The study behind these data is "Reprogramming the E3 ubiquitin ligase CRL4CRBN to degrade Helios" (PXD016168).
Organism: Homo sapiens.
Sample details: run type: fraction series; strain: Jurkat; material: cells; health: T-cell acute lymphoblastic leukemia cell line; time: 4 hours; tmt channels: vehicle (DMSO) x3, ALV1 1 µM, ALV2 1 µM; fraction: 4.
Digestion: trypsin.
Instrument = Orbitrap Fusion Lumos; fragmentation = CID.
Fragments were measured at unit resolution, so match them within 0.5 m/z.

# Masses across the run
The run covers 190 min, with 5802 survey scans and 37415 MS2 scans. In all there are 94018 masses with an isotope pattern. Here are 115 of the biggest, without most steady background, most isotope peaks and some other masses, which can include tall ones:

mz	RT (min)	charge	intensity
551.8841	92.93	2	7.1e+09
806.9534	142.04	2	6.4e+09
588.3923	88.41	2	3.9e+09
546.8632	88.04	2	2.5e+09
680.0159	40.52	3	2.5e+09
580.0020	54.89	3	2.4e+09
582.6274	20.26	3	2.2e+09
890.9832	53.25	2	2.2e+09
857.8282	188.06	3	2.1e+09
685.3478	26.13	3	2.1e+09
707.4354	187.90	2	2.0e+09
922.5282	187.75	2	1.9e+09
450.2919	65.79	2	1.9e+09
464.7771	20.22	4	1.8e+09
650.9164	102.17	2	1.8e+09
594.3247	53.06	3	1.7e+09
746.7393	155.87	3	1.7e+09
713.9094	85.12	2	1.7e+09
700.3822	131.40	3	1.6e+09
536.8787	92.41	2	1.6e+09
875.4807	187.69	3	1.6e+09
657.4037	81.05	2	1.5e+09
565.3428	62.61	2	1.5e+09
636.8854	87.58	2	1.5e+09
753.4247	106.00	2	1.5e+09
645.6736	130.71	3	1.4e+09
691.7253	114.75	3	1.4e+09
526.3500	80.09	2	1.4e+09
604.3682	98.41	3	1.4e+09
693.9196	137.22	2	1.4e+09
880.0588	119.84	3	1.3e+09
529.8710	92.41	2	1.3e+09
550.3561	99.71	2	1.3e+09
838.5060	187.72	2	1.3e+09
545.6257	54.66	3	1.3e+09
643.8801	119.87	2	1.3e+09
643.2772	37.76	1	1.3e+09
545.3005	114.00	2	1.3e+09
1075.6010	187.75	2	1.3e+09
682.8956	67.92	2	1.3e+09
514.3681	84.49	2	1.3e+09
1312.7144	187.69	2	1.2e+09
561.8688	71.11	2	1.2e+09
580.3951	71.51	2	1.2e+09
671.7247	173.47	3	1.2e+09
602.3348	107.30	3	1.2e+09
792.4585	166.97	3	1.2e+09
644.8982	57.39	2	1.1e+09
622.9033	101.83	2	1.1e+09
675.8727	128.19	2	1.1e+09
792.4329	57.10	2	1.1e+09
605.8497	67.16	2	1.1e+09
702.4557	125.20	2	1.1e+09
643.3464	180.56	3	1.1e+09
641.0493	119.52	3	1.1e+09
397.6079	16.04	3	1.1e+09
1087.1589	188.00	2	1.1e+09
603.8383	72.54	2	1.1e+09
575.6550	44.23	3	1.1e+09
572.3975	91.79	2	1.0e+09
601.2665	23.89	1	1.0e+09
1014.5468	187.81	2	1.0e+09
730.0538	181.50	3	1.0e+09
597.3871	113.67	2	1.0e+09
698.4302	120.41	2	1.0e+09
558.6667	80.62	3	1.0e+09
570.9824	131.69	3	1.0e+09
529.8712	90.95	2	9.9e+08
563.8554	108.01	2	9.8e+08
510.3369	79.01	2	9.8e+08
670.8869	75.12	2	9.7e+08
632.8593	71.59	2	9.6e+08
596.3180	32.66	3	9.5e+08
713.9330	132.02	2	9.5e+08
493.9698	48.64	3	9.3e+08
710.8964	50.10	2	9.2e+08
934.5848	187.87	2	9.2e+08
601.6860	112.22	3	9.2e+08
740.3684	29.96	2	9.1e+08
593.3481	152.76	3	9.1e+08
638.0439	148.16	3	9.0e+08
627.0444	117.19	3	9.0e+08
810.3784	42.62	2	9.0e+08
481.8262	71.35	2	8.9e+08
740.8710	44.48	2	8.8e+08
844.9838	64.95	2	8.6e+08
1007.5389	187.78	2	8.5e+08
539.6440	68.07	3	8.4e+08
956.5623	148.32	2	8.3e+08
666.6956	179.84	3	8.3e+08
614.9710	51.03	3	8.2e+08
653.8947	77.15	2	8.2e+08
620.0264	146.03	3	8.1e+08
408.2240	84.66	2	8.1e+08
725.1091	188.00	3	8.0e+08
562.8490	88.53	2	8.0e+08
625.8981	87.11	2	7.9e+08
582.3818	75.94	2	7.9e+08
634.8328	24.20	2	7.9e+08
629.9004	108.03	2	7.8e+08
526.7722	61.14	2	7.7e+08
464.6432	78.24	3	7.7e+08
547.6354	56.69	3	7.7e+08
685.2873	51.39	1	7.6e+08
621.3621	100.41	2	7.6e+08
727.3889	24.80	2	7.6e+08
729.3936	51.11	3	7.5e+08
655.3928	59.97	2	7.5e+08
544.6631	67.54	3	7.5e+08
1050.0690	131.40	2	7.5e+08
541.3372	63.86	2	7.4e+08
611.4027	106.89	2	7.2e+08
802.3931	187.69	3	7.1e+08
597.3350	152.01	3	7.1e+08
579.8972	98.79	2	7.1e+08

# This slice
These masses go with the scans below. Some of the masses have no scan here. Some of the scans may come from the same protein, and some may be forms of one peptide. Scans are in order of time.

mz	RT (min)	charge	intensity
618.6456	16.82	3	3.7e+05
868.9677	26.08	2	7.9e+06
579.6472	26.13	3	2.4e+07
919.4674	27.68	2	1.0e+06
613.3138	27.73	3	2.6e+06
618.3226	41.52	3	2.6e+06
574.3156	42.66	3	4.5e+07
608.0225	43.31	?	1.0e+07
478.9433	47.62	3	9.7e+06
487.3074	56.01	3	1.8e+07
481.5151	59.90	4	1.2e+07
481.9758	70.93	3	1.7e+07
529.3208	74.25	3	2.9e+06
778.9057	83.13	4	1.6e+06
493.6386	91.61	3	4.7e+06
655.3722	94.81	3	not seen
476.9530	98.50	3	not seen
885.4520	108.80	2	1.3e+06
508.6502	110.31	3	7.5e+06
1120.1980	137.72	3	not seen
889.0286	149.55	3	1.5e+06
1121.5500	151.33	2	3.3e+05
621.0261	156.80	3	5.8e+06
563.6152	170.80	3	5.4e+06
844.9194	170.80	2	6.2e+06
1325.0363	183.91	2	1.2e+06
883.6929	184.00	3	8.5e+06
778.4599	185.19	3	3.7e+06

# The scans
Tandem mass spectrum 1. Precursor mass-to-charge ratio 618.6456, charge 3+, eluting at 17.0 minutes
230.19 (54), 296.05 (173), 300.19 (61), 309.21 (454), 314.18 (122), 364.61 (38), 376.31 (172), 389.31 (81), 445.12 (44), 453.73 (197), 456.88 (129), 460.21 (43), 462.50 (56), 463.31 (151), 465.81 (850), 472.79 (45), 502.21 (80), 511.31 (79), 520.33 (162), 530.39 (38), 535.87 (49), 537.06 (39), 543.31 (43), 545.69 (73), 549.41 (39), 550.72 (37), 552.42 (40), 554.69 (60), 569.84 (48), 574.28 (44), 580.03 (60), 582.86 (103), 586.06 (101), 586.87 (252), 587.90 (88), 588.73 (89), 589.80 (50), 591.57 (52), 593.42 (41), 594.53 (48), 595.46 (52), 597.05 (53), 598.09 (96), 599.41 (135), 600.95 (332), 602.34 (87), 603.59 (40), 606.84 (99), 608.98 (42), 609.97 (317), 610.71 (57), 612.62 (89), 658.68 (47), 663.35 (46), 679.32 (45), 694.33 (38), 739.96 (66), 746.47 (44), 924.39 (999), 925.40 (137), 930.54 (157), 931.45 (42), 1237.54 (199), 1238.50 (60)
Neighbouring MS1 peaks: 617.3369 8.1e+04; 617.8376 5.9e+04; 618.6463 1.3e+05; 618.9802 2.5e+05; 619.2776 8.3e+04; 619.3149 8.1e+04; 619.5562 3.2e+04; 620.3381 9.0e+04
Ions assigned: 376.31 y1; 463.31 y2; 520.33 y3; 309.21 y4^2; 746.47 y5; 930.54 y7; 465.81 y7^2; 530.39 y8^2; 460.21 b2; 694.33 b4; 924.39 b6; 511.31 b7^2; 554.69 b8^2; 1237.54 b9; 599.41 y4-18; 456.88 y7-18^2; 453.73 b6-18^2; 502.21 b7-18^2; 612.62 prec-18^3; 925.40 b6+i; 931.45 y7+i; 1238.50 b9+i
Ranking:
  [TMT6plex]-ETSM[Oxidation]TEPSEPGSK[TMT6plex] [99%]
Source protein: G patch domain-containing protein 8 (GPATCH8, Q9UKJ3)

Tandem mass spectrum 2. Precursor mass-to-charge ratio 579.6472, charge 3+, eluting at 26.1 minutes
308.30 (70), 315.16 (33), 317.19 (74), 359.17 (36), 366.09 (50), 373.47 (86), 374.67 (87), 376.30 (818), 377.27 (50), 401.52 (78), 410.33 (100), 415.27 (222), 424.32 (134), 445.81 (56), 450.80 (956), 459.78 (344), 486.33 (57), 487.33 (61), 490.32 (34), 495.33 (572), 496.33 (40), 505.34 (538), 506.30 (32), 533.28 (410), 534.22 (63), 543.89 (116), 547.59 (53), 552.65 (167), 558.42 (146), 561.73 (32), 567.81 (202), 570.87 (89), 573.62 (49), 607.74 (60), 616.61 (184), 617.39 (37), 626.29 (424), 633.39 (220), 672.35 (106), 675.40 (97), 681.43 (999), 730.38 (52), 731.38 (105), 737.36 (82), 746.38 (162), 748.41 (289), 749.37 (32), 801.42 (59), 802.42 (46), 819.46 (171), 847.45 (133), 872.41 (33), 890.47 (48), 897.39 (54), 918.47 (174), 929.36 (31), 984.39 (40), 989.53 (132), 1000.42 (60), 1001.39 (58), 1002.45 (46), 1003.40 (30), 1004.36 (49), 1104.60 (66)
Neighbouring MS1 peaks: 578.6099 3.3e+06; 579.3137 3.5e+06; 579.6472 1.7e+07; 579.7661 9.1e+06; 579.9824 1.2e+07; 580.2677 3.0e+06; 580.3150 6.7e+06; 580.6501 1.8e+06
Ions assigned: 376.30 y1; 505.34 y2; 633.39 y3; 317.19 y3^2; 748.41 y4; 374.67 y4^2; 819.46 y5; 410.33 y5^2; 890.47 y6; 445.81 y6^2; 490.32 b2; 675.40 b4; 746.38 b5; 847.45 b6; 424.32 b6^2; 918.47 b7; 459.78 b7^2; 989.53 b8; 495.33 b8^2; 1104.60 b9; 552.65 b9^2; 730.38 y4-18; 731.38 y4-17; 801.42 y5-18; 415.27 b6-18^2; 450.80 b7-18^2; 486.33 b8-18^2; 543.89 b9-18^2; 506.30 y2+i; 749.37 y4+i
Ranking:
  [TMT6plex]-M[Oxidation]IGQATAADQEK[TMT6plex] [99%]
Source protein: Protein AF1q (MLLT11, Q13015)

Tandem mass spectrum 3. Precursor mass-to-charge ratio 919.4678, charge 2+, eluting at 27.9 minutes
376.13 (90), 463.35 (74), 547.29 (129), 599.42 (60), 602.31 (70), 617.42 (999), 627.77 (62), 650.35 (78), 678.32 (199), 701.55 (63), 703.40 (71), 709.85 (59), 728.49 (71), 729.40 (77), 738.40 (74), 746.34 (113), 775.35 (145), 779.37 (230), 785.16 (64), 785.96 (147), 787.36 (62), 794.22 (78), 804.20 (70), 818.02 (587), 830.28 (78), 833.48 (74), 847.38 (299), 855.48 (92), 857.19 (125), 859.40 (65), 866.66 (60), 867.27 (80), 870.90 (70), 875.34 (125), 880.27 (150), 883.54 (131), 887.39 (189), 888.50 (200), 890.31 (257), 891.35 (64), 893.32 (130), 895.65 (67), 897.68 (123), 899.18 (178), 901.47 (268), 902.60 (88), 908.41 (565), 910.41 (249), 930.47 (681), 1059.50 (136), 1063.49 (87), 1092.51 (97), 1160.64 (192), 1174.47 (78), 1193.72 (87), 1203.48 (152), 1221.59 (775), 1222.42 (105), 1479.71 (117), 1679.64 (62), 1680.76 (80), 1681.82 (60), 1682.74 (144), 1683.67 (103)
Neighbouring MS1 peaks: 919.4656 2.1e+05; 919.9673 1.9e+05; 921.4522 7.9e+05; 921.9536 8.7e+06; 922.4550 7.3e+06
Relative to scan 1, the neutral mass is about 15.99 Da lighter. Recurring here: scan 1's y1, y2, y5 and y7. Moved by the same mass: that scan's b4 to 678.32, b6 to 908.41, b9 to 1221.59.
Ions assigned: 376.13 y1; 463.35 y2; 617.42 y4; 746.34 y5; 833.48 y6; 930.47 y7; 1059.50 y8; 1160.64 y9; 1479.71 y12; 547.29 b3; 678.32 b4; 779.37 b5; 908.41 b6; 1092.51 b8; 1221.59 b9; 599.42 y4-18; 728.49 y5-18; 729.40 y5-17; 890.31 b6-18; 1203.48 b9-18; 650.35 a4; 910.41 prec-18^2; 891.35 b6-18+i; 1222.42 b9+i
Ranking:
  [TMT6plex]-ETSMTEPSEPGSK[TMT6plex] [99%]
Source protein: G patch domain-containing protein 8 (GPATCH8, Q9UKJ3)

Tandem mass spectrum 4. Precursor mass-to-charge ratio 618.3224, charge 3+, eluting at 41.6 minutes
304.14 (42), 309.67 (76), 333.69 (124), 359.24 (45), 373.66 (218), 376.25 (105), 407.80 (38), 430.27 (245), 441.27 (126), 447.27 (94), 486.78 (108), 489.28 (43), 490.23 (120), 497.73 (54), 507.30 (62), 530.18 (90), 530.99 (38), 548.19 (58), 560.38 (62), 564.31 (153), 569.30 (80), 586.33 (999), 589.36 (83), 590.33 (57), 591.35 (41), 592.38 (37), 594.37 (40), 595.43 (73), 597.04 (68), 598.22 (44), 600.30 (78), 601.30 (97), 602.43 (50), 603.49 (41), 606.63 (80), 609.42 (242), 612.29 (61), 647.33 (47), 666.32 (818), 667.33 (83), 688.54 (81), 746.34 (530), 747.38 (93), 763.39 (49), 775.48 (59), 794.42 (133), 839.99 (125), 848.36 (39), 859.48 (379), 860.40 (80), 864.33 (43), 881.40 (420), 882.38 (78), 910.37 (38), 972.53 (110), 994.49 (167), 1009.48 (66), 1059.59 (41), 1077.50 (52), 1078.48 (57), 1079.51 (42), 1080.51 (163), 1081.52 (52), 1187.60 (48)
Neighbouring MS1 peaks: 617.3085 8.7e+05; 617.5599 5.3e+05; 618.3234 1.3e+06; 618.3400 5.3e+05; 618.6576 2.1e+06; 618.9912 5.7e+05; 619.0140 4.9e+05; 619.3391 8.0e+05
Ions assigned: 304.14 y2; 569.30 y4; 666.32 y5; 333.69 y5^2; 794.42 y6; 881.40 y7; 994.49 y8; 497.73 y8^2; 359.24 b1; 490.23 b2; 746.34 b4; 373.66 b4^2; 859.48 b5; 430.27 b5^2; 972.53 b6; 486.78 b6^2; 1059.59 b7; 530.18 b7^2; 1187.60 b8; 594.37 b8^2; 775.48 b11^2; 839.99 b12^2; 609.42 y10-18^2; 600.30 b3-18; 601.30 b3-17; 441.27 y3 or y7^2; 602.43 b3-17+i; 667.33 y5+i; 747.38 b4+i; 860.40 b5+i; 882.38 y7+i
Ranking:
  [TMT6plex]-EMQQLLSQPQHER [99%]
Source protein: TNFAIP3-interacting protein 2 (TNIP2, Q8NFZ5)

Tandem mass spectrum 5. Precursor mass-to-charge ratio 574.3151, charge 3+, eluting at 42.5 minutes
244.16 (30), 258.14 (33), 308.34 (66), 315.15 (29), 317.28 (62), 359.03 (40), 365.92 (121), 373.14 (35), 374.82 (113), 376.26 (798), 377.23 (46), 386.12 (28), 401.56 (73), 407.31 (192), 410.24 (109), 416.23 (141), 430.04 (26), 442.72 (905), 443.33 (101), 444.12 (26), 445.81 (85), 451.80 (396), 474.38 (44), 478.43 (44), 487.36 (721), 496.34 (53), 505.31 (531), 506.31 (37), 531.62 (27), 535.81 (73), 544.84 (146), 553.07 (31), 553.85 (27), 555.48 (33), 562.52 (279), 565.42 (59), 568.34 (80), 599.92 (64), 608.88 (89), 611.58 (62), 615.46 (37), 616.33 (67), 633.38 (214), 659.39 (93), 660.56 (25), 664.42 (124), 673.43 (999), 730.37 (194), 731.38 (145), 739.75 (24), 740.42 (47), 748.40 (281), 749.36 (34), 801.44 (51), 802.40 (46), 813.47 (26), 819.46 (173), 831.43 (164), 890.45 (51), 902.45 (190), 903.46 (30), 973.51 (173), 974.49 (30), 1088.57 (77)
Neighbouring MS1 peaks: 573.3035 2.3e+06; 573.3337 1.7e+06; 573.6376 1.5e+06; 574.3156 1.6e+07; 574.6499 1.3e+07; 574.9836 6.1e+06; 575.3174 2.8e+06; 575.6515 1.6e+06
Compared with scan 2, this peptide measures about 16.00 Da lighter. Shared peaks include scan 2's y3, y3^2, y4, y4^2, y5, y5^2, y6 and y6^2. Moved by the same mass, divided by the ion's charge: scan 2's b2 to 474.38, b4 to 659.39, b5 to 730.37, b6 to 831.43, b6^2 to 416.23.
Ions assigned: 376.26 y1; 505.31 y2; 633.38 y3; 317.28 y3^2; 748.40 y4; 374.82 y4^2; 819.46 y5; 410.24 y5^2; 890.45 y6; 445.81 y6^2; 496.34 y7^2; 474.38 b2; 659.39 b4; 730.37 b5; 831.43 b6; 416.23 b6^2; 902.45 b7; 451.80 b7^2; 973.51 b8; 487.36 b8^2; 1088.57 b9; 544.84 b9^2; 608.88 b10^2; 673.43 b11^2; 801.44 y5-18; 813.47 b6-18; 407.31 b6-18^2; 442.72 b7-18^2; 535.81 b9-18^2; 664.42 b11-18^2; 365.92 b5^2 or y4-18^2; 568.34 prec-18^3; 377.23 y1+i; 506.31 y2+i; 660.56 b4+i; 749.36 y4+i; 903.46 b7+i
Ranking:
  [TMT6plex]-MIGQATAADQEK[TMT6plex] [99%]
Source protein: Protein AF1q (MLLT11, Q13015)

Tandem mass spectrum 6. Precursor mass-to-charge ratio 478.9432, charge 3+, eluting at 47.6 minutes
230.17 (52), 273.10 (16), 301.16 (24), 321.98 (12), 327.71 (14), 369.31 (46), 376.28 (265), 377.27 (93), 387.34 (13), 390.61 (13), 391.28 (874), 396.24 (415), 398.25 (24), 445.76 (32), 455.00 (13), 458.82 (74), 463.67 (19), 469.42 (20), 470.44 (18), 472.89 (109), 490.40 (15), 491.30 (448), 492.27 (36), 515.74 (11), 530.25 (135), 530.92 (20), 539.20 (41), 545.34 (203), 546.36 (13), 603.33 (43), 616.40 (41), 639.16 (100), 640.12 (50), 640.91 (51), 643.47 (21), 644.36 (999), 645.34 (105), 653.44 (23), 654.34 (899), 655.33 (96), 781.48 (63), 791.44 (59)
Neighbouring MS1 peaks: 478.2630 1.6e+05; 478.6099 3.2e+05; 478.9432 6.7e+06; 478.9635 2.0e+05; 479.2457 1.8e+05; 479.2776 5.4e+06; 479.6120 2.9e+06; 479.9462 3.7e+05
Ions assigned: 376.28 y1; 491.30 y2; 654.34 y3; 791.44 y4; 396.24 y4^2; 445.76 y5^2; 398.25 b2; 545.34 b3; 644.36 b4; 781.48 b5; 391.28 b5^2; 472.89 b6^2; 530.25 b7^2; 377.27 y1+i; 492.27 y2+i; 546.36 b3+i; 645.34 b4+i; 655.33 y3+i
Ranking:
  [TMT6plex]-PAFVHYDK[TMT6plex] [99%]
Source protein: Proline-, glutamic acid- and leucine-rich protein 1 (PELP1, Q8IZL8)

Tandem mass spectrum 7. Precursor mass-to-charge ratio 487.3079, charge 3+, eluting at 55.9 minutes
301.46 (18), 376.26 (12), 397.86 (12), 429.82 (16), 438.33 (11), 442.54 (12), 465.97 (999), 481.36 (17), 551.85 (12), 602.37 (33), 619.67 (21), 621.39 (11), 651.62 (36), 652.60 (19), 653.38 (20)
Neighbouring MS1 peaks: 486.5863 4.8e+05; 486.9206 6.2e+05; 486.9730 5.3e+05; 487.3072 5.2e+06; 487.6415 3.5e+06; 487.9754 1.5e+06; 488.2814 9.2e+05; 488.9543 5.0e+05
Ions assigned: 602.37 y3
Ranking:
  [TMT6plex]-VLM[Oxidation]LRPEK[TMT6plex] [90%]
Source protein: General transcription factor 3C polypeptide 5 (GTF3C5, Q9Y5Q8)

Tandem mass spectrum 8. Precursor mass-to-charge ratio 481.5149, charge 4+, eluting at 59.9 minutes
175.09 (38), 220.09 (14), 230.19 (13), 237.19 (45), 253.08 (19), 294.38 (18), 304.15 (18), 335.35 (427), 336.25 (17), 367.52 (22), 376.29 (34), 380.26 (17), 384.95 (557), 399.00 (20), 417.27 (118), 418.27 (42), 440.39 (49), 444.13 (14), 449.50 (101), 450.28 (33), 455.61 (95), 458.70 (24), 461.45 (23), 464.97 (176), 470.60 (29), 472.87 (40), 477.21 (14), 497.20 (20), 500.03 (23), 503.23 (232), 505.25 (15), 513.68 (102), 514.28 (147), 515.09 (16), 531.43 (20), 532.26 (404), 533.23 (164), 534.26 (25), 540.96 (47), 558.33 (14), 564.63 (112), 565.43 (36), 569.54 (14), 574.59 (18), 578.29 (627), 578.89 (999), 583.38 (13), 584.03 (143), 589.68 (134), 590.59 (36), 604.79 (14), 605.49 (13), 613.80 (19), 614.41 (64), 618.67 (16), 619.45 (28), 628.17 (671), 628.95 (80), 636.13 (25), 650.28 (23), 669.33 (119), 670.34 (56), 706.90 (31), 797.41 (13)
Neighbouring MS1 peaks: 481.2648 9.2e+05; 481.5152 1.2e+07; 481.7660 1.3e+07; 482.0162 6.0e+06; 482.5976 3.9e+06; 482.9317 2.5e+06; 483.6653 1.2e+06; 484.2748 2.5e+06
Ions assigned: 175.09 y1; 417.27 y3; 532.26 y4; 669.33 y5; 335.35 y5^2; 384.95 y6^2; 578.29 b5^2; 628.17 b6^2; 464.97 b7^3; 503.23 b8^3; 584.03 b10^3; 449.50 y7^2 or b3^2; 513.68 y8^2 or b4^2; 418.27 y3+i; 533.23 y4+i; 670.34 y5+i
Ranking:
  [TMT6plex]-K[TMT6plex]FYEEVHDLER [99%]
Source protein: Nucleosome assembly protein 1-like 1 (NAP1L1, P55209) (or a close relative)

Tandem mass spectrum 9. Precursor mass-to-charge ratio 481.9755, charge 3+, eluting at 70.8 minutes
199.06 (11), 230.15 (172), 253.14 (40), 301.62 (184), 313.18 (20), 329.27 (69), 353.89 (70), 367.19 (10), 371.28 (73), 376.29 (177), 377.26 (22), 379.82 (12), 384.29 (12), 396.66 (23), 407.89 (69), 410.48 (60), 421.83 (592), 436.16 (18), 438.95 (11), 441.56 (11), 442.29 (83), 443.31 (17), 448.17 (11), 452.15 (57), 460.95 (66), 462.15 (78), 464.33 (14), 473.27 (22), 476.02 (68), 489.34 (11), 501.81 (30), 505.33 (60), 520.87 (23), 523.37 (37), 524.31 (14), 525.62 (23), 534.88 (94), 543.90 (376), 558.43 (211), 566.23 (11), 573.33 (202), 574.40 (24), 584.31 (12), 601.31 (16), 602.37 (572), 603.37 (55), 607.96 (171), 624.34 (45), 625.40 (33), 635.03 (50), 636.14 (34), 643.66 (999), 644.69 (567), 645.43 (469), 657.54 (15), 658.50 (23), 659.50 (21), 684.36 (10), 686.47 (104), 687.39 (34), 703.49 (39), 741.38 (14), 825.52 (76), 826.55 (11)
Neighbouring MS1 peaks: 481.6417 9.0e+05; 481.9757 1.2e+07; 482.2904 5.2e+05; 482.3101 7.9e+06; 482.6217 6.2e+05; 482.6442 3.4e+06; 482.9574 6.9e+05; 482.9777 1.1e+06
Ions assigned: 376.29 y1; 505.33 y2; 602.37 y3; 301.62 y3^2; 501.81 y6^2; 558.43 y7^2; 329.27 b1; 442.29 b2; 573.33 b3; 686.47 b4; 421.83 b5^2; 534.88 b7^2; 825.52 b5-17; 377.26 y1+i; 443.31 b2+i; 574.40 b3+i; 603.37 y3+i; 687.39 b4+i; 826.55 b5-17+i
Ranking:
  [TMT6plex]-VLMLRPEK[TMT6plex] [99%]
Source protein: General transcription factor 3C polypeptide 5 (GTF3C5, Q9Y5Q8)

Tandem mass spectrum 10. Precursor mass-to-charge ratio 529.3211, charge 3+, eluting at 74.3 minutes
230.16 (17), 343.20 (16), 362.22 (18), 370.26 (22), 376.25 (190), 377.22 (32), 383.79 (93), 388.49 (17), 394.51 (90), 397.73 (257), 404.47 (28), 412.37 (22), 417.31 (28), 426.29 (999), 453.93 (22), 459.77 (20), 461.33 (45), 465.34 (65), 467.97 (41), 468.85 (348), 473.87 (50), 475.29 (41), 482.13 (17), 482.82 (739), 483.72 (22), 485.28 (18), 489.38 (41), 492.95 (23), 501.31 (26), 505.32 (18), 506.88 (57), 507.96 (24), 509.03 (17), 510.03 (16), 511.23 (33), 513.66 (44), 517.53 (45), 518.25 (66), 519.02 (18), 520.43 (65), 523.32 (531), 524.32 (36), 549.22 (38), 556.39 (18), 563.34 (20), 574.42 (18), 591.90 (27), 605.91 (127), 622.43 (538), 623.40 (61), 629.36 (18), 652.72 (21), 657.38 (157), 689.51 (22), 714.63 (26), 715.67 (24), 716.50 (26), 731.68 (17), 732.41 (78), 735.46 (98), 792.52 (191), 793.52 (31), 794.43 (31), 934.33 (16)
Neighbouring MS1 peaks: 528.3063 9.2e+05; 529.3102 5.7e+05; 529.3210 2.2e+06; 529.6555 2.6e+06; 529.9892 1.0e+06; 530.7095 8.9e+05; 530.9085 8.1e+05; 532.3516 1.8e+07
Ions assigned: 376.25 y1; 523.32 y2; 622.43 y3; 735.46 y4; 792.52 y5; 465.34 y6^2; 657.38 b5; 397.73 b6^2; 426.29 b7^2; 482.82 b8^2; 605.91 b10^2; 377.22 y1+i; 524.32 y2+i; 623.40 y3+i; 793.52 y5+i
Ranking:
  [TMT6plex]-IGEGAHGIVFK[TMT6plex] [99%]
Source protein: Cyclin-dependent kinase 20 (CDK20, Q8IZL9)

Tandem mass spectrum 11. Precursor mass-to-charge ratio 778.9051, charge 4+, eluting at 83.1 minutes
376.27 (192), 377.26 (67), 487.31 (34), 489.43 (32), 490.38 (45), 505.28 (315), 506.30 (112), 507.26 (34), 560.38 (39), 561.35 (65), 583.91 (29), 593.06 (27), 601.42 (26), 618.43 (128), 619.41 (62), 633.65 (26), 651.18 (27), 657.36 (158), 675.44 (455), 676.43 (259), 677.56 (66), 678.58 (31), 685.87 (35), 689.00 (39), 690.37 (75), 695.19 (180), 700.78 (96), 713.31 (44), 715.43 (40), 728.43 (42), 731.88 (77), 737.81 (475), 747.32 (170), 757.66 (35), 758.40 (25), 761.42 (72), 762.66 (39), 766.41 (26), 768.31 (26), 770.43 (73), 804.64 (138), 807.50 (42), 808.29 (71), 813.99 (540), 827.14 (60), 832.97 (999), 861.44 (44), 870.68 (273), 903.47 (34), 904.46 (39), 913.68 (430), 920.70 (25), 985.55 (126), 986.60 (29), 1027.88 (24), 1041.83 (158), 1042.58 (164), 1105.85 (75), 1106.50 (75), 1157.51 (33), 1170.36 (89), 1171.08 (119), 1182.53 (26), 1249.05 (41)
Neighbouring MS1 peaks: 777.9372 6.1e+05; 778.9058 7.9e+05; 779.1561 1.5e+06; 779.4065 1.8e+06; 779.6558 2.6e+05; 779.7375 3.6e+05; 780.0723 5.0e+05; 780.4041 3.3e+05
Ions assigned: 376.27 y1; 505.28 y2; 618.43 y3; 675.44 y4; 903.47 y6; 1171.08 y19^2; 715.43 b4; 1041.83 b17^2; 737.81 b18^3; 1170.36 b19^2; 487.31 y2-18; 601.42 y3-17; 657.36 y4-18 or b16^3; 377.26 y1+i; 506.30 y2+i; 619.41 y3+i; 676.43 y4+i
Ranking:
  [TMT6plex]-NLEEGHSSTVAAHYNELQEVGLEK[TMT6plex] [99%]
Source protein: mRNA cap guanine-N(7) methyltransferase (RNMT, O43148)

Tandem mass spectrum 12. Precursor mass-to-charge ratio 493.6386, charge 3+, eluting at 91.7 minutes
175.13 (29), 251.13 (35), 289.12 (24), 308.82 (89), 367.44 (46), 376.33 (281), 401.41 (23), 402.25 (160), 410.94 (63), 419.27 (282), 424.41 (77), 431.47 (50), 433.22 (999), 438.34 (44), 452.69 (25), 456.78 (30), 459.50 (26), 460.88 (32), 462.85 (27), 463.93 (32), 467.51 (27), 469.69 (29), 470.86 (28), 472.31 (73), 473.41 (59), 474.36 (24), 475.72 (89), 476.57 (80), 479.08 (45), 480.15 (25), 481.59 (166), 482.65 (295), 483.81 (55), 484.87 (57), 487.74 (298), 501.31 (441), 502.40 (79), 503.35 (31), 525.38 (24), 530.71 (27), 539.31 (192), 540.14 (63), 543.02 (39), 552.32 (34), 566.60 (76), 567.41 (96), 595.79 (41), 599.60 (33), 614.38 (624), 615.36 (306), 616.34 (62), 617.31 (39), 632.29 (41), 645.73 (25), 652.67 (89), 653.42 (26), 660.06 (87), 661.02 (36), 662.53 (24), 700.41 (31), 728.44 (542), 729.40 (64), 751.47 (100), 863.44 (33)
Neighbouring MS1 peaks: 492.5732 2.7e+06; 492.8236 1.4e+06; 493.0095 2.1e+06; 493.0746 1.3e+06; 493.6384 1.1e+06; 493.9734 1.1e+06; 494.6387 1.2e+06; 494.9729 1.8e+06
Ions assigned: 175.13 y1; 289.12 y2; 402.25 y3; 614.38 y5; 751.47 y6; 376.33 y6^2; 525.38 y9^2; 728.44 b5; 539.31 b8^2; 652.67 b10^2; 433.22 b6^2 or y7^2; 501.31 y4 or b3; 487.74 prec-18^3; 729.40 b5+i
Ranking:
  [TMT6plex]-LSANLHLVLNR [99%]
Source protein: E3 ubiquitin-protein ligase SMURF2 (SMURF2, Q9HAU4)

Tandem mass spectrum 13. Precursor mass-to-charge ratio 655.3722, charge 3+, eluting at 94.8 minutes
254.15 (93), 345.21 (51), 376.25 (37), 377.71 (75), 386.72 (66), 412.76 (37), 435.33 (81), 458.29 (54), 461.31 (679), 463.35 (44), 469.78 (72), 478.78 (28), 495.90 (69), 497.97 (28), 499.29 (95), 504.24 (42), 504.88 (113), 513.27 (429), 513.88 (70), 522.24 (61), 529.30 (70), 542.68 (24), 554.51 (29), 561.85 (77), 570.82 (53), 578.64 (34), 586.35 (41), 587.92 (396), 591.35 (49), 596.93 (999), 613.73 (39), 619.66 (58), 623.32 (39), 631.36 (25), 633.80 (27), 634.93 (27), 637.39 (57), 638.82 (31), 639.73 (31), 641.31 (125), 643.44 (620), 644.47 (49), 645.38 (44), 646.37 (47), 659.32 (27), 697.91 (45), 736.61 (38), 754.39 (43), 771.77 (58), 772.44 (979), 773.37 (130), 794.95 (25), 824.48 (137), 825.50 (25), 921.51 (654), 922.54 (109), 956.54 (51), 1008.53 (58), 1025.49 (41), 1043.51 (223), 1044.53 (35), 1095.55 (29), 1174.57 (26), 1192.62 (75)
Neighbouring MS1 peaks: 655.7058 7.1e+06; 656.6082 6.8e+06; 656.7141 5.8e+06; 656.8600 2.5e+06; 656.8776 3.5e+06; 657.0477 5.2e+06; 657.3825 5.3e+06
Ions assigned: 824.48 y7; 412.76 y7^2; 921.51 y8; 461.31 y8^2; 1008.53 y9; 504.88 y9^2; 1095.55 y10; 1192.62 y11; 596.93 y11^2; 659.32 b5; 772.44 b6; 435.33 b7^2; 956.54 b8; 478.78 b8^2; 1043.51 b9; 522.24 b9^2; 570.82 b10^2; 1174.57 y11-18; 587.92 y11-18^2; 641.31 b5-18; 754.39 b6-18; 1025.49 b9-18; 513.27 b9-18^2; 631.36 a5; 773.37 b6+i; 825.50 y7+i; 922.54 y8+i; 1044.53 b9+i
Ranking:
  [TMT6plex]-PASSSLPSSPPPQLLTR [90%]
Source protein: Nuclear pore complex protein Nup88 (NUP88, Q99567)

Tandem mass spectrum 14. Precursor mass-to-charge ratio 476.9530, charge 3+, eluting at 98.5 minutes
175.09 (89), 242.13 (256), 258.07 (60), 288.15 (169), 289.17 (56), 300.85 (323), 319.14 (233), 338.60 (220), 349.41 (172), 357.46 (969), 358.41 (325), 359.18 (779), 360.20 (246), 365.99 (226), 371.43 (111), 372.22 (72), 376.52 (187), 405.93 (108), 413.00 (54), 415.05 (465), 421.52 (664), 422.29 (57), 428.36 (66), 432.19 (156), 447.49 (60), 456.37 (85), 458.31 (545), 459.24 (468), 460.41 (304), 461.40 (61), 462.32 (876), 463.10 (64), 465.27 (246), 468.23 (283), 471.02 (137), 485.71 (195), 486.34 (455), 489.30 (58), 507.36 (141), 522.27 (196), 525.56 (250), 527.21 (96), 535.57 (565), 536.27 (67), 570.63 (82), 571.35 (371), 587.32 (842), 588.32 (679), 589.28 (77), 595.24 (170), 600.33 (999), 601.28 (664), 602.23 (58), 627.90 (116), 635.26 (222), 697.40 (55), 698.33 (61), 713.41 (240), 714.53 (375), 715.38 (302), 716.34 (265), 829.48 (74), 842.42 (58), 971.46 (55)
Ions assigned: 175.09 y1; 288.15 y2; 458.31 y4; 587.32 y5; 415.05 y7^2; 600.33 b3; 713.41 b4; 421.52 b5^2; 485.71 b6^2; 697.40 y6-18; 698.33 y6-17; 349.41 y6-18^2; 405.93 y7-18^2; 359.18 y3 or b1; 535.57 y9^2 or b7^2
Ranking:
  [TMT6plex]-ELQLQEVALR as its M+1 isotope [90%]
Source protein: DDB1- and CUL4-associated factor 1 (DCAF1, Q9Y4B6)

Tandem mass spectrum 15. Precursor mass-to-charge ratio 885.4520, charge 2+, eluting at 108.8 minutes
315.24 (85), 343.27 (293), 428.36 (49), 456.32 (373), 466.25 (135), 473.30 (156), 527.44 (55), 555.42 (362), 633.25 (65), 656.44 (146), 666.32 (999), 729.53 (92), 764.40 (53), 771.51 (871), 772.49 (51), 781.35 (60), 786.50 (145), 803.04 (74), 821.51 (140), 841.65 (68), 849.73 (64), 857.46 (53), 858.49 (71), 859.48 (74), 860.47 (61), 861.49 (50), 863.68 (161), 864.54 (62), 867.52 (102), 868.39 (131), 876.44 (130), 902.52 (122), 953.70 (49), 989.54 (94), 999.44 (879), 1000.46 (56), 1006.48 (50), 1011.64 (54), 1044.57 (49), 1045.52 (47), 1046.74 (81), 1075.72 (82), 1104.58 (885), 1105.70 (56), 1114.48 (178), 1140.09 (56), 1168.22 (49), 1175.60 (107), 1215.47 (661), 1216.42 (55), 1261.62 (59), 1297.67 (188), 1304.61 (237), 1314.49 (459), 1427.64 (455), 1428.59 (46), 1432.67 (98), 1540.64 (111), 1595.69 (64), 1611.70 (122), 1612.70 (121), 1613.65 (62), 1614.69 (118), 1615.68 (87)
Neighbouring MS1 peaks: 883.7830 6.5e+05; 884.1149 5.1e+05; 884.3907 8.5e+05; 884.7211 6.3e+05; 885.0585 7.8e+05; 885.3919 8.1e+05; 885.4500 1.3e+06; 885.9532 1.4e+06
Ions assigned: 466.25 y3; 666.32 y5; 781.35 y6; 868.39 y7; 999.44 y8; 1114.48 y9; 1215.47 y10; 1314.49 y11; 1427.64 y12; 343.27 b1; 456.32 b2; 555.42 b3; 656.44 b4; 771.51 b5; 902.52 b6; 989.54 b7; 1104.58 b8; 1175.60 b9; 1304.61 b10; 1432.67 b11; 1595.69 b12; 764.40 y6-17; 315.24 a1; 428.36 a2; 527.44 a3; 876.44 prec-18^2; 772.49 b5+i; 1000.46 y8+i; 1105.70 b8+i; 1216.42 y10+i; 1428.59 y12+i
Ranking:
  [TMT6plex]-LLVTDMSDAEQYR [99%]
Source protein: Histone acetyltransferase type B catalytic subunit (HAT1, O14929)

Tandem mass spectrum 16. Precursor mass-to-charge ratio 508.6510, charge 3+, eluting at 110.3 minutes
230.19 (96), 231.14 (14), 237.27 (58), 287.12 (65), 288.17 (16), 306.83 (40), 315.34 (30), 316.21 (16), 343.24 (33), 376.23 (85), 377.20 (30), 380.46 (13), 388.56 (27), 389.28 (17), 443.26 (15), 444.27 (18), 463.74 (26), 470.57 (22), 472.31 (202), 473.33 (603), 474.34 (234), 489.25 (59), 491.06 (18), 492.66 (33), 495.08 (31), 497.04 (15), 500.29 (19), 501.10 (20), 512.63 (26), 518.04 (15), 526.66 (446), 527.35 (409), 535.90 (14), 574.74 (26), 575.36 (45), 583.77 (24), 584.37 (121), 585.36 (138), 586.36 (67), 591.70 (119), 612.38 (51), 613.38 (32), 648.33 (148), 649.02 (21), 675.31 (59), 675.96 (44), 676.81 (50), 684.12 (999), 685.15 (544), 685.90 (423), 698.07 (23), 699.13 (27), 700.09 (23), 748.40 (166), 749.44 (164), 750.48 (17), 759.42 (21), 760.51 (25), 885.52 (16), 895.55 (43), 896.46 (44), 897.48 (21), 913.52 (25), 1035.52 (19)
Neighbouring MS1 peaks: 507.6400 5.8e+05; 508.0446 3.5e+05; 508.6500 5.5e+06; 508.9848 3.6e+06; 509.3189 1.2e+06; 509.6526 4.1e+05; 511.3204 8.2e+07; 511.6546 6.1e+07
Ions assigned: 376.23 y1; 473.33 y2; 591.70 y7^2; 343.24 b1; 472.31 b2; 585.36 b3; 748.40 b4; 895.55 b5; 574.74 b7^2; 612.38 y3-17; 759.42 y4-17; 526.66 y6^2 or b6^2; 377.20 y1+i; 474.34 y2+i; 586.36 b3+i
Ranking:
  [TMT6plex]-LELYFRPK[TMT6plex] [99%]
Source protein: General transcription factor 3C polypeptide 5 (GTF3C5, Q9Y5Q8)

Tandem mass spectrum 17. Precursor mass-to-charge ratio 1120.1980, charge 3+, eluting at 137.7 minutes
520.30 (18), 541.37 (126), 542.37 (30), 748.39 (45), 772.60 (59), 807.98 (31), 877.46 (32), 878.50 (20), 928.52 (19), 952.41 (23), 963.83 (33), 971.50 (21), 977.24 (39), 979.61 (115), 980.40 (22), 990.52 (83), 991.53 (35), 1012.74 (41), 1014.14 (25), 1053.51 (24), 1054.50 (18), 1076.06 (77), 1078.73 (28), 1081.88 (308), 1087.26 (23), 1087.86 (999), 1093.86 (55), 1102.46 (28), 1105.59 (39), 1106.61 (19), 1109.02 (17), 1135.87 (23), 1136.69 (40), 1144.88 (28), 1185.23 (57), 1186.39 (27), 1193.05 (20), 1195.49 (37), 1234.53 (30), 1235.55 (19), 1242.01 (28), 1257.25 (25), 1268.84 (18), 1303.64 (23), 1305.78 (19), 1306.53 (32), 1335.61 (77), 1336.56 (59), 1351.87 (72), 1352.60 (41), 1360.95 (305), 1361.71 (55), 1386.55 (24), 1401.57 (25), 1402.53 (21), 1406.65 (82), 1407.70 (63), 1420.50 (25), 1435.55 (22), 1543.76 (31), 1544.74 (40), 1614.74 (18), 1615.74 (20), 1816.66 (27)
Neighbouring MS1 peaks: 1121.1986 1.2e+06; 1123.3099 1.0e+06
Ions assigned: 520.30 y3; 748.39 y5; 877.46 y6; 990.52 y7; 1105.59 y8; 1234.53 y9; 1335.61 y10; 1406.65 y11; 1543.76 y12; 1614.74 y13; 979.61 y16^2; 1360.95 y24^2; 1401.57 b11; 1185.23 b20^2; 541.37 b3-98; 952.41 b6-18; 1053.51 b7-18; 1303.64 b11-98; 1014.14 b18-98^2; 1078.73 b19-98^2; 1193.05 b21-98^2; 1257.25 b22-98^2; 1087.86 prec-98^3; 542.37 b3-98+i; 878.50 y6+i; 991.53 y7+i; 1054.50 b7-18+i; 1106.61 y8+i; 1235.55 y9+i; 1336.56 y10+i; 1402.53 b11+i; 1407.70 y11+i; 1615.74 y13+i
Ranking:
  [TMT6plex]-LES[Phospho]PSFTGTGDTEIAHATEDLENNGSK[TMT6plex] [95%]
Source protein: RNA cytosine C(5)-methyltransferase NSUN2 (NSUN2, Q08J23)

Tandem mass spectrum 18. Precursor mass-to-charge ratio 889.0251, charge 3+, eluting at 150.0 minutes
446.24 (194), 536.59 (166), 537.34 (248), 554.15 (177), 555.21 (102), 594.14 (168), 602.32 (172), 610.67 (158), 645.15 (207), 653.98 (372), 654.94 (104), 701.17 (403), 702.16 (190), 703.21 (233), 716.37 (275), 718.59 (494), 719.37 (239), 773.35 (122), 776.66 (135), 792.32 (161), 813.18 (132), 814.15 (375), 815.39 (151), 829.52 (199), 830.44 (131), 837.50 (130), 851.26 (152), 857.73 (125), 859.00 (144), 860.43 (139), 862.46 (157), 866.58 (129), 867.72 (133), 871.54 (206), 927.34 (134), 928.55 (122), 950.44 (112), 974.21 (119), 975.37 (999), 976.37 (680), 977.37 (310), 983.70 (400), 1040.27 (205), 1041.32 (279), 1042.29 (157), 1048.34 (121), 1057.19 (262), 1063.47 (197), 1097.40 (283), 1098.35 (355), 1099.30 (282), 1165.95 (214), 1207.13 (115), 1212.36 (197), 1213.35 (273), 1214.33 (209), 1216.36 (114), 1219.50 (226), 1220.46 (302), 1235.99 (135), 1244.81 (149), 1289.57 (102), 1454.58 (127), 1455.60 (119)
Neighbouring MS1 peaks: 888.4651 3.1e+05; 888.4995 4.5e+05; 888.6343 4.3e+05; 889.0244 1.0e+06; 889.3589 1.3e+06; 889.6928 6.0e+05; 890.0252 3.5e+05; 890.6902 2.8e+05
Ions assigned: 554.15 y5; 701.17 y6; 814.15 y7; 1040.27 y9; 1097.40 y10; 1212.36 y11; 446.24 b2; 773.35 b5; 860.43 b6; 975.37 b7; 1219.50 b9; 653.98 b10^2; 718.59 b11-18^2; 702.16 y6+i; 976.37 b7+i
Ranking:
  [TMT6plex]-SEPDDSDPFSFDGPEIM[Oxidation]GC[Carbamidomethyl]TGC[Carbamidomethyl] [99%]
Source protein: Nucleosome assembly protein 1-like 1 (NAP1L1, P55209)

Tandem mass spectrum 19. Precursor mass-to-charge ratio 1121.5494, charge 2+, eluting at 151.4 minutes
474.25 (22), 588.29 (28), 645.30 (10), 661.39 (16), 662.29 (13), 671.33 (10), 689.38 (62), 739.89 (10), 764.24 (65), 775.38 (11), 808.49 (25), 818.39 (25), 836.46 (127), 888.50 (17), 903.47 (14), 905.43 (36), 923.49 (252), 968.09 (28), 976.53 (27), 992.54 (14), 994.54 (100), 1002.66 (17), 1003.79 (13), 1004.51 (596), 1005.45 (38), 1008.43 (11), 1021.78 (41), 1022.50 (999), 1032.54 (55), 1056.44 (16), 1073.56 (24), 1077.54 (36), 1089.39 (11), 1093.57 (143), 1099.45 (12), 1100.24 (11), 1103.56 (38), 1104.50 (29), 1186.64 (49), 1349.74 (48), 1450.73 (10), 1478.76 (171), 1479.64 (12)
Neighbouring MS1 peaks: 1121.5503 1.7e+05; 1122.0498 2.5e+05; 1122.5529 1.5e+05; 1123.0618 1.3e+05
Ions assigned: 764.24 y6; 775.38 b4; 888.50 b5; 1073.56 b7; 1186.64 b8; 1349.74 b9; 1478.76 b10; 968.09 b14^2; 1032.54 b15^2; 645.30 b3-17; 1479.64 b10+i
Ranking:
  [TMT6plex]-RFEIINAIYEPTEEEC[Carbamidomethyl] [90%]
Source protein: Nucleosome assembly protein 1-like 1 (NAP1L1, P55209)

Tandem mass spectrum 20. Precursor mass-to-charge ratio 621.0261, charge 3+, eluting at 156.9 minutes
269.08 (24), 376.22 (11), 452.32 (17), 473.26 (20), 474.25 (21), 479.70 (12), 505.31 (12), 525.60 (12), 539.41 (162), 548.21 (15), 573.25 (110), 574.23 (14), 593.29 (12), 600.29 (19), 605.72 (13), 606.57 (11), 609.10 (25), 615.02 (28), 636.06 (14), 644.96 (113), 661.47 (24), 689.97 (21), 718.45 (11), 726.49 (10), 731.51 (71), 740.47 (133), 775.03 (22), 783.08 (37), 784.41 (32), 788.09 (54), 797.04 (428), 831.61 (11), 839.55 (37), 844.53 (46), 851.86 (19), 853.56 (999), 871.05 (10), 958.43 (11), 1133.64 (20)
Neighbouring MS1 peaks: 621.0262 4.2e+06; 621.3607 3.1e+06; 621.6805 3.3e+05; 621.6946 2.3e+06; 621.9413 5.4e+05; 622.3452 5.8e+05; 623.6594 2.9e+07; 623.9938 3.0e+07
Ions assigned: 269.08 y2; 784.41 y7; 644.96 y9^2; 573.25 b3; 539.41 b5^2; 661.47 b7^2; 689.97 b8^2; 740.47 b9^2; 797.04 b10^2; 853.56 b11^2; 731.51 b9-18^2; 788.09 b10-18^2; 844.53 b11-18^2; 615.02 prec-18^3; 574.23 b3+i
Ranking:
  [TMT6plex]-EVDFK[TMT6plex]PFGTLLH [99%]
Source protein: Histone acetyltransferase type B catalytic subunit (HAT1, O14929)

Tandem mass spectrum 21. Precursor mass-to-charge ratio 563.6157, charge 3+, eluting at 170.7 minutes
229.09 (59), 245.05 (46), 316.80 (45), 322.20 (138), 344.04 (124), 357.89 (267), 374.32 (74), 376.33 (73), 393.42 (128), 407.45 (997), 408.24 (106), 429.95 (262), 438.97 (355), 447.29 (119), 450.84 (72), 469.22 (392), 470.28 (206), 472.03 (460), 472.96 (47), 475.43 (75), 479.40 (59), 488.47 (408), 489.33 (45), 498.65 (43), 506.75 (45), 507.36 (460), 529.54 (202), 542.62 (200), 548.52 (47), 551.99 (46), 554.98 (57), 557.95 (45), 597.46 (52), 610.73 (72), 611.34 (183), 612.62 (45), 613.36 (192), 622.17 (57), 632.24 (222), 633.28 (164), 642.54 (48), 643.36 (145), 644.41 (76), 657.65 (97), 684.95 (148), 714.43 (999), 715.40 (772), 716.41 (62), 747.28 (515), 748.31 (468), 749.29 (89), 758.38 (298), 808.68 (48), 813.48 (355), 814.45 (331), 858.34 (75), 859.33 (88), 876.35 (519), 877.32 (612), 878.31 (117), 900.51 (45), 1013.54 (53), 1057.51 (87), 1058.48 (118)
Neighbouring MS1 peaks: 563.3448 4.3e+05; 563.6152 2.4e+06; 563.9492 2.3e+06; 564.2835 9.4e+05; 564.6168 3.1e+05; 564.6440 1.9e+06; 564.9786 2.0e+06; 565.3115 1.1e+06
Ions assigned: 322.20 y2; 469.22 y3; 632.24 y4; 316.80 y4^2; 747.28 y5; 374.32 y5^2; 876.35 y6; 438.97 y6^2; 488.47 y7^2; 643.36 b4; 714.43 b5; 357.89 b5^2; 813.48 b6; 407.45 b6^2; 472.03 b7^2; 1057.51 b8; 529.54 b8^2; 610.73 b9^2; 858.34 y6-18; 859.33 y6-17; 644.41 b4+i
Ranking:
  [TMT6plex]-WLGGAVEDYFM[Oxidation]R [99%]
Source protein: Pre-rRNA-processing protein TSR2 homolog (TSR2, Q969E8)

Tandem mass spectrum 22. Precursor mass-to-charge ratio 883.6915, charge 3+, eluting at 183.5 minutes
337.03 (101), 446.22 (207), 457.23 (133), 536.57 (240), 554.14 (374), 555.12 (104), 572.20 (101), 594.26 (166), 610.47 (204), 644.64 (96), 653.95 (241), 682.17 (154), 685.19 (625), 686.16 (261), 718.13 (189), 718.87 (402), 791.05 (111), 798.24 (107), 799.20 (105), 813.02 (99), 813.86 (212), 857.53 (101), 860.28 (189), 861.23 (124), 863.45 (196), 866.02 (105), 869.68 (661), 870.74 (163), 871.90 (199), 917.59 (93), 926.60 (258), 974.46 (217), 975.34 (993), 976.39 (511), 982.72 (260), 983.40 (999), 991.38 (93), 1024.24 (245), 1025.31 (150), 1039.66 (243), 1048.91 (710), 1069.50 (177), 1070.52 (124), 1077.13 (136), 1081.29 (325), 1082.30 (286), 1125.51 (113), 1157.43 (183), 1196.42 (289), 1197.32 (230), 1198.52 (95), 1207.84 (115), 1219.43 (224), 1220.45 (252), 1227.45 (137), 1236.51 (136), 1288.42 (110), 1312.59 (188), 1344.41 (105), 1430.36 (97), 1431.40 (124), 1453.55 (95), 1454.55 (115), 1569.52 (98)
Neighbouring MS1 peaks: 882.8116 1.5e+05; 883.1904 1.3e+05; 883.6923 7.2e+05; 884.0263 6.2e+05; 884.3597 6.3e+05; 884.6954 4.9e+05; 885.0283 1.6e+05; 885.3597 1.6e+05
Against scan 18, the neutral mass is about 16.00 Da lighter. The peaks in common include scan 18's b2, b6, b7, b9 and y5. Shifted by that mass: scan 18's y6 to 685.19, y7 to 798.24, y9 to 1024.24, y10 to 1081.29, y11 to 1196.42.
Ions assigned: 337.03 y3; 554.14 y5; 685.19 y6; 798.24 y7; 1024.24 y9; 1081.29 y10; 1196.42 y11; 1430.36 y13; 446.22 b2; 860.28 b6; 975.34 b7; 1219.43 b9; 1453.55 b11; 926.60 b15^2; 983.40 b16^2; 1048.91 b17^2; 1077.13 b18^2; 1157.43 b19^2; 1236.51 b21^2; 1288.42 b10-18; 917.59 b15-18^2; 555.12 y5+i; 686.16 y6+i; 861.23 b6+i; 976.39 b7+i; 1025.31 y9+i; 1197.32 y11+i
Ranking:
  [TMT6plex]-SEPDDSDPFSFDGPEIMGC[Carbamidomethyl]TGC[Carbamidomethyl] [99%]
Source protein: Nucleosome assembly protein 1-like 1 (NAP1L1, P55209)

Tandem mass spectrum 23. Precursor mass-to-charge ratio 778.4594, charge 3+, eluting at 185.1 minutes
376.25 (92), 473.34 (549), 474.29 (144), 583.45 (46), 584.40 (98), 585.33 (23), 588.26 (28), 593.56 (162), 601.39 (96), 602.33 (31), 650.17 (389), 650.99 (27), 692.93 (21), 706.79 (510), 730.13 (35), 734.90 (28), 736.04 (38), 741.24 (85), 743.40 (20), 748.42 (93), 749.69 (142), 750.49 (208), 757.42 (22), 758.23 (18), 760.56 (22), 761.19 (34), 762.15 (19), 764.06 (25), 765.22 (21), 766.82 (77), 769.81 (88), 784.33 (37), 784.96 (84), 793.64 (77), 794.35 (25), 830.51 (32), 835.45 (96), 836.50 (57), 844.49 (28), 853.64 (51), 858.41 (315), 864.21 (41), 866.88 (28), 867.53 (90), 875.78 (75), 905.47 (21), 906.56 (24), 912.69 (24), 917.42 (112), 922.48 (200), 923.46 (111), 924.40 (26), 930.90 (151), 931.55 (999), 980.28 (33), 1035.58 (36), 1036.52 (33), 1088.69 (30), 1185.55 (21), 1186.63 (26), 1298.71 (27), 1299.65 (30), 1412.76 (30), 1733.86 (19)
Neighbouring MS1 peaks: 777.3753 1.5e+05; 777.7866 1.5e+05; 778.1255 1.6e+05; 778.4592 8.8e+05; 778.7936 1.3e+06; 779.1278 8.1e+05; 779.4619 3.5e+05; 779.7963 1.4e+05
Ions assigned: 376.25 y1; 473.34 y2; 601.39 y3; 748.42 y4; 835.45 y5; 922.48 y6; 1035.58 y7; 844.49 y13^2; 1185.55 b8; 593.56 b8^2; 1298.71 b9; 650.17 b9^2; 706.79 b10^2; 749.69 b11^2; 793.64 b12^2; 866.88 b13^2; 930.90 b14^2; 583.45 y3-18; 905.47 y6-17; 584.40 b8-18^2 or y3-17; 858.41 b13-18^2 or b13-17^2; 474.29 y2+i; 602.33 y3+i; 836.50 y5+i; 923.46 y6+i
Ranking:
  [TMT6plex]-YRPLPSLELISSFQPK[TMT6plex] [99%]
Source protein: Elongin-A (ELOA, Q14241)

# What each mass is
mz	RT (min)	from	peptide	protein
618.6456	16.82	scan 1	[TMT6plex]-ETSM[Oxidation]TEPSEPGSK[TMT6plex]	GPATCH8
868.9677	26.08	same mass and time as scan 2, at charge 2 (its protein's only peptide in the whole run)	[TMT6plex]-M[Oxidation]IGQATAADQEK[TMT6plex]	MLLT11 (rests on one peptide)
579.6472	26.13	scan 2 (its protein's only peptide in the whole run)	[TMT6plex]-M[Oxidation]IGQATAADQEK[TMT6plex]	MLLT11 (rests on one peptide)
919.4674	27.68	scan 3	[TMT6plex]-ETSMTEPSEPGSK[TMT6plex]	GPATCH8
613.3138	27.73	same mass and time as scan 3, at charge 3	[TMT6plex]-ETSMTEPSEPGSK[TMT6plex]	GPATCH8
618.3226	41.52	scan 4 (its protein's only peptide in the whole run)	[TMT6plex]-EMQQLLSQPQHER	TNIP2 (rests on one peptide)
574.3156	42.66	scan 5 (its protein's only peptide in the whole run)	[TMT6plex]-MIGQATAADQEK[TMT6plex]	MLLT11 (rests on one peptide)
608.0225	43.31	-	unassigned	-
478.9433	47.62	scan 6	[TMT6plex]-PAFVHYDK[TMT6plex]	PELP1
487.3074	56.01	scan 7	[TMT6plex]-VLM[Oxidation]LRPEK[TMT6plex]	GTF3C5
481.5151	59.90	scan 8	[TMT6plex]-K[TMT6plex]FYEEVHDLER	NAP1L1 (or a close relative)
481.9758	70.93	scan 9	[TMT6plex]-VLMLRPEK[TMT6plex]	GTF3C5
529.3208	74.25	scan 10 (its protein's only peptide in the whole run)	[TMT6plex]-IGEGAHGIVFK[TMT6plex]	CDK20 (rests on one peptide)
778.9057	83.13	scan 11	[TMT6plex]-NLEEGHSSTVAAHYNELQEVGLEK[TMT6plex]	RNMT
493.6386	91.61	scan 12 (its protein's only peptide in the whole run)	[TMT6plex]-LSANLHLVLNR	SMURF2 (rests on one peptide)
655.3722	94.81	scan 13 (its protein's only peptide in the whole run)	[TMT6plex]-PASSSLPSSPPPQLLTR	NUP88 (rests on one peptide)
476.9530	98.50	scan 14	[TMT6plex]-ELQLQEVALR as its M+1 isotope	DCAF1
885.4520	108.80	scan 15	[TMT6plex]-LLVTDMSDAEQYR	HAT1
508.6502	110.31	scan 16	[TMT6plex]-LELYFRPK[TMT6plex]	GTF3C5
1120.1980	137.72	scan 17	[TMT6plex]-LES[Phospho]PSFTGTGDTEIAHATEDLENNGSK[TMT6plex]	NSUN2
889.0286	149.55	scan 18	[TMT6plex]-SEPDDSDPFSFDGPEIM[Oxidation]GC[Carbamidomethyl]TGC[Carbamidomethyl]	NAP1L1
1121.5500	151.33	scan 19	[TMT6plex]-RFEIINAIYEPTEEEC[Carbamidomethyl]	NAP1L1
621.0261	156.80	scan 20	[TMT6plex]-EVDFK[TMT6plex]PFGTLLH	HAT1
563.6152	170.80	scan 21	[TMT6plex]-WLGGAVEDYFM[Oxidation]R	TSR2
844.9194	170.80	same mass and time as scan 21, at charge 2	[TMT6plex]-WLGGAVEDYFM[Oxidation]R	TSR2
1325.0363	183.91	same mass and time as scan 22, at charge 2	[TMT6plex]-SEPDDSDPFSFDGPEIMGC[Carbamidomethyl]TGC[Carbamidomethyl]	NAP1L1
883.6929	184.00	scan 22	[TMT6plex]-SEPDDSDPFSFDGPEIMGC[Carbamidomethyl]TGC[Carbamidomethyl]	NAP1L1
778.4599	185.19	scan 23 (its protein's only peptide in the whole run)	[TMT6plex]-YRPLPSLELISSFQPK[TMT6plex]	ELOA (rests on one peptide)

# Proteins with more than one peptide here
- Scans 7, 9 and 16: 2 peptides of General transcription factor 3C polypeptide 5 (GTF3C5, Q9Y5Q8). These scans cover residues 60-67 and 149-156 of its 519 residues.
- Scans 8, 18, 19 and 22: 3 peptides of Nucleosome assembly protein 1-like 1 (NAP1L1, P55209). These scans cover residues 94-104, 117-132 and 237-258 of its 391 residues. 1 of the peptides could also come from a close relative.
- Scans 15 and 20: 2 peptides of Histone acetyltransferase type B catalytic subunit (HAT1, O14929). These scans cover residues 133-144 and 337-349 of its 419 residues.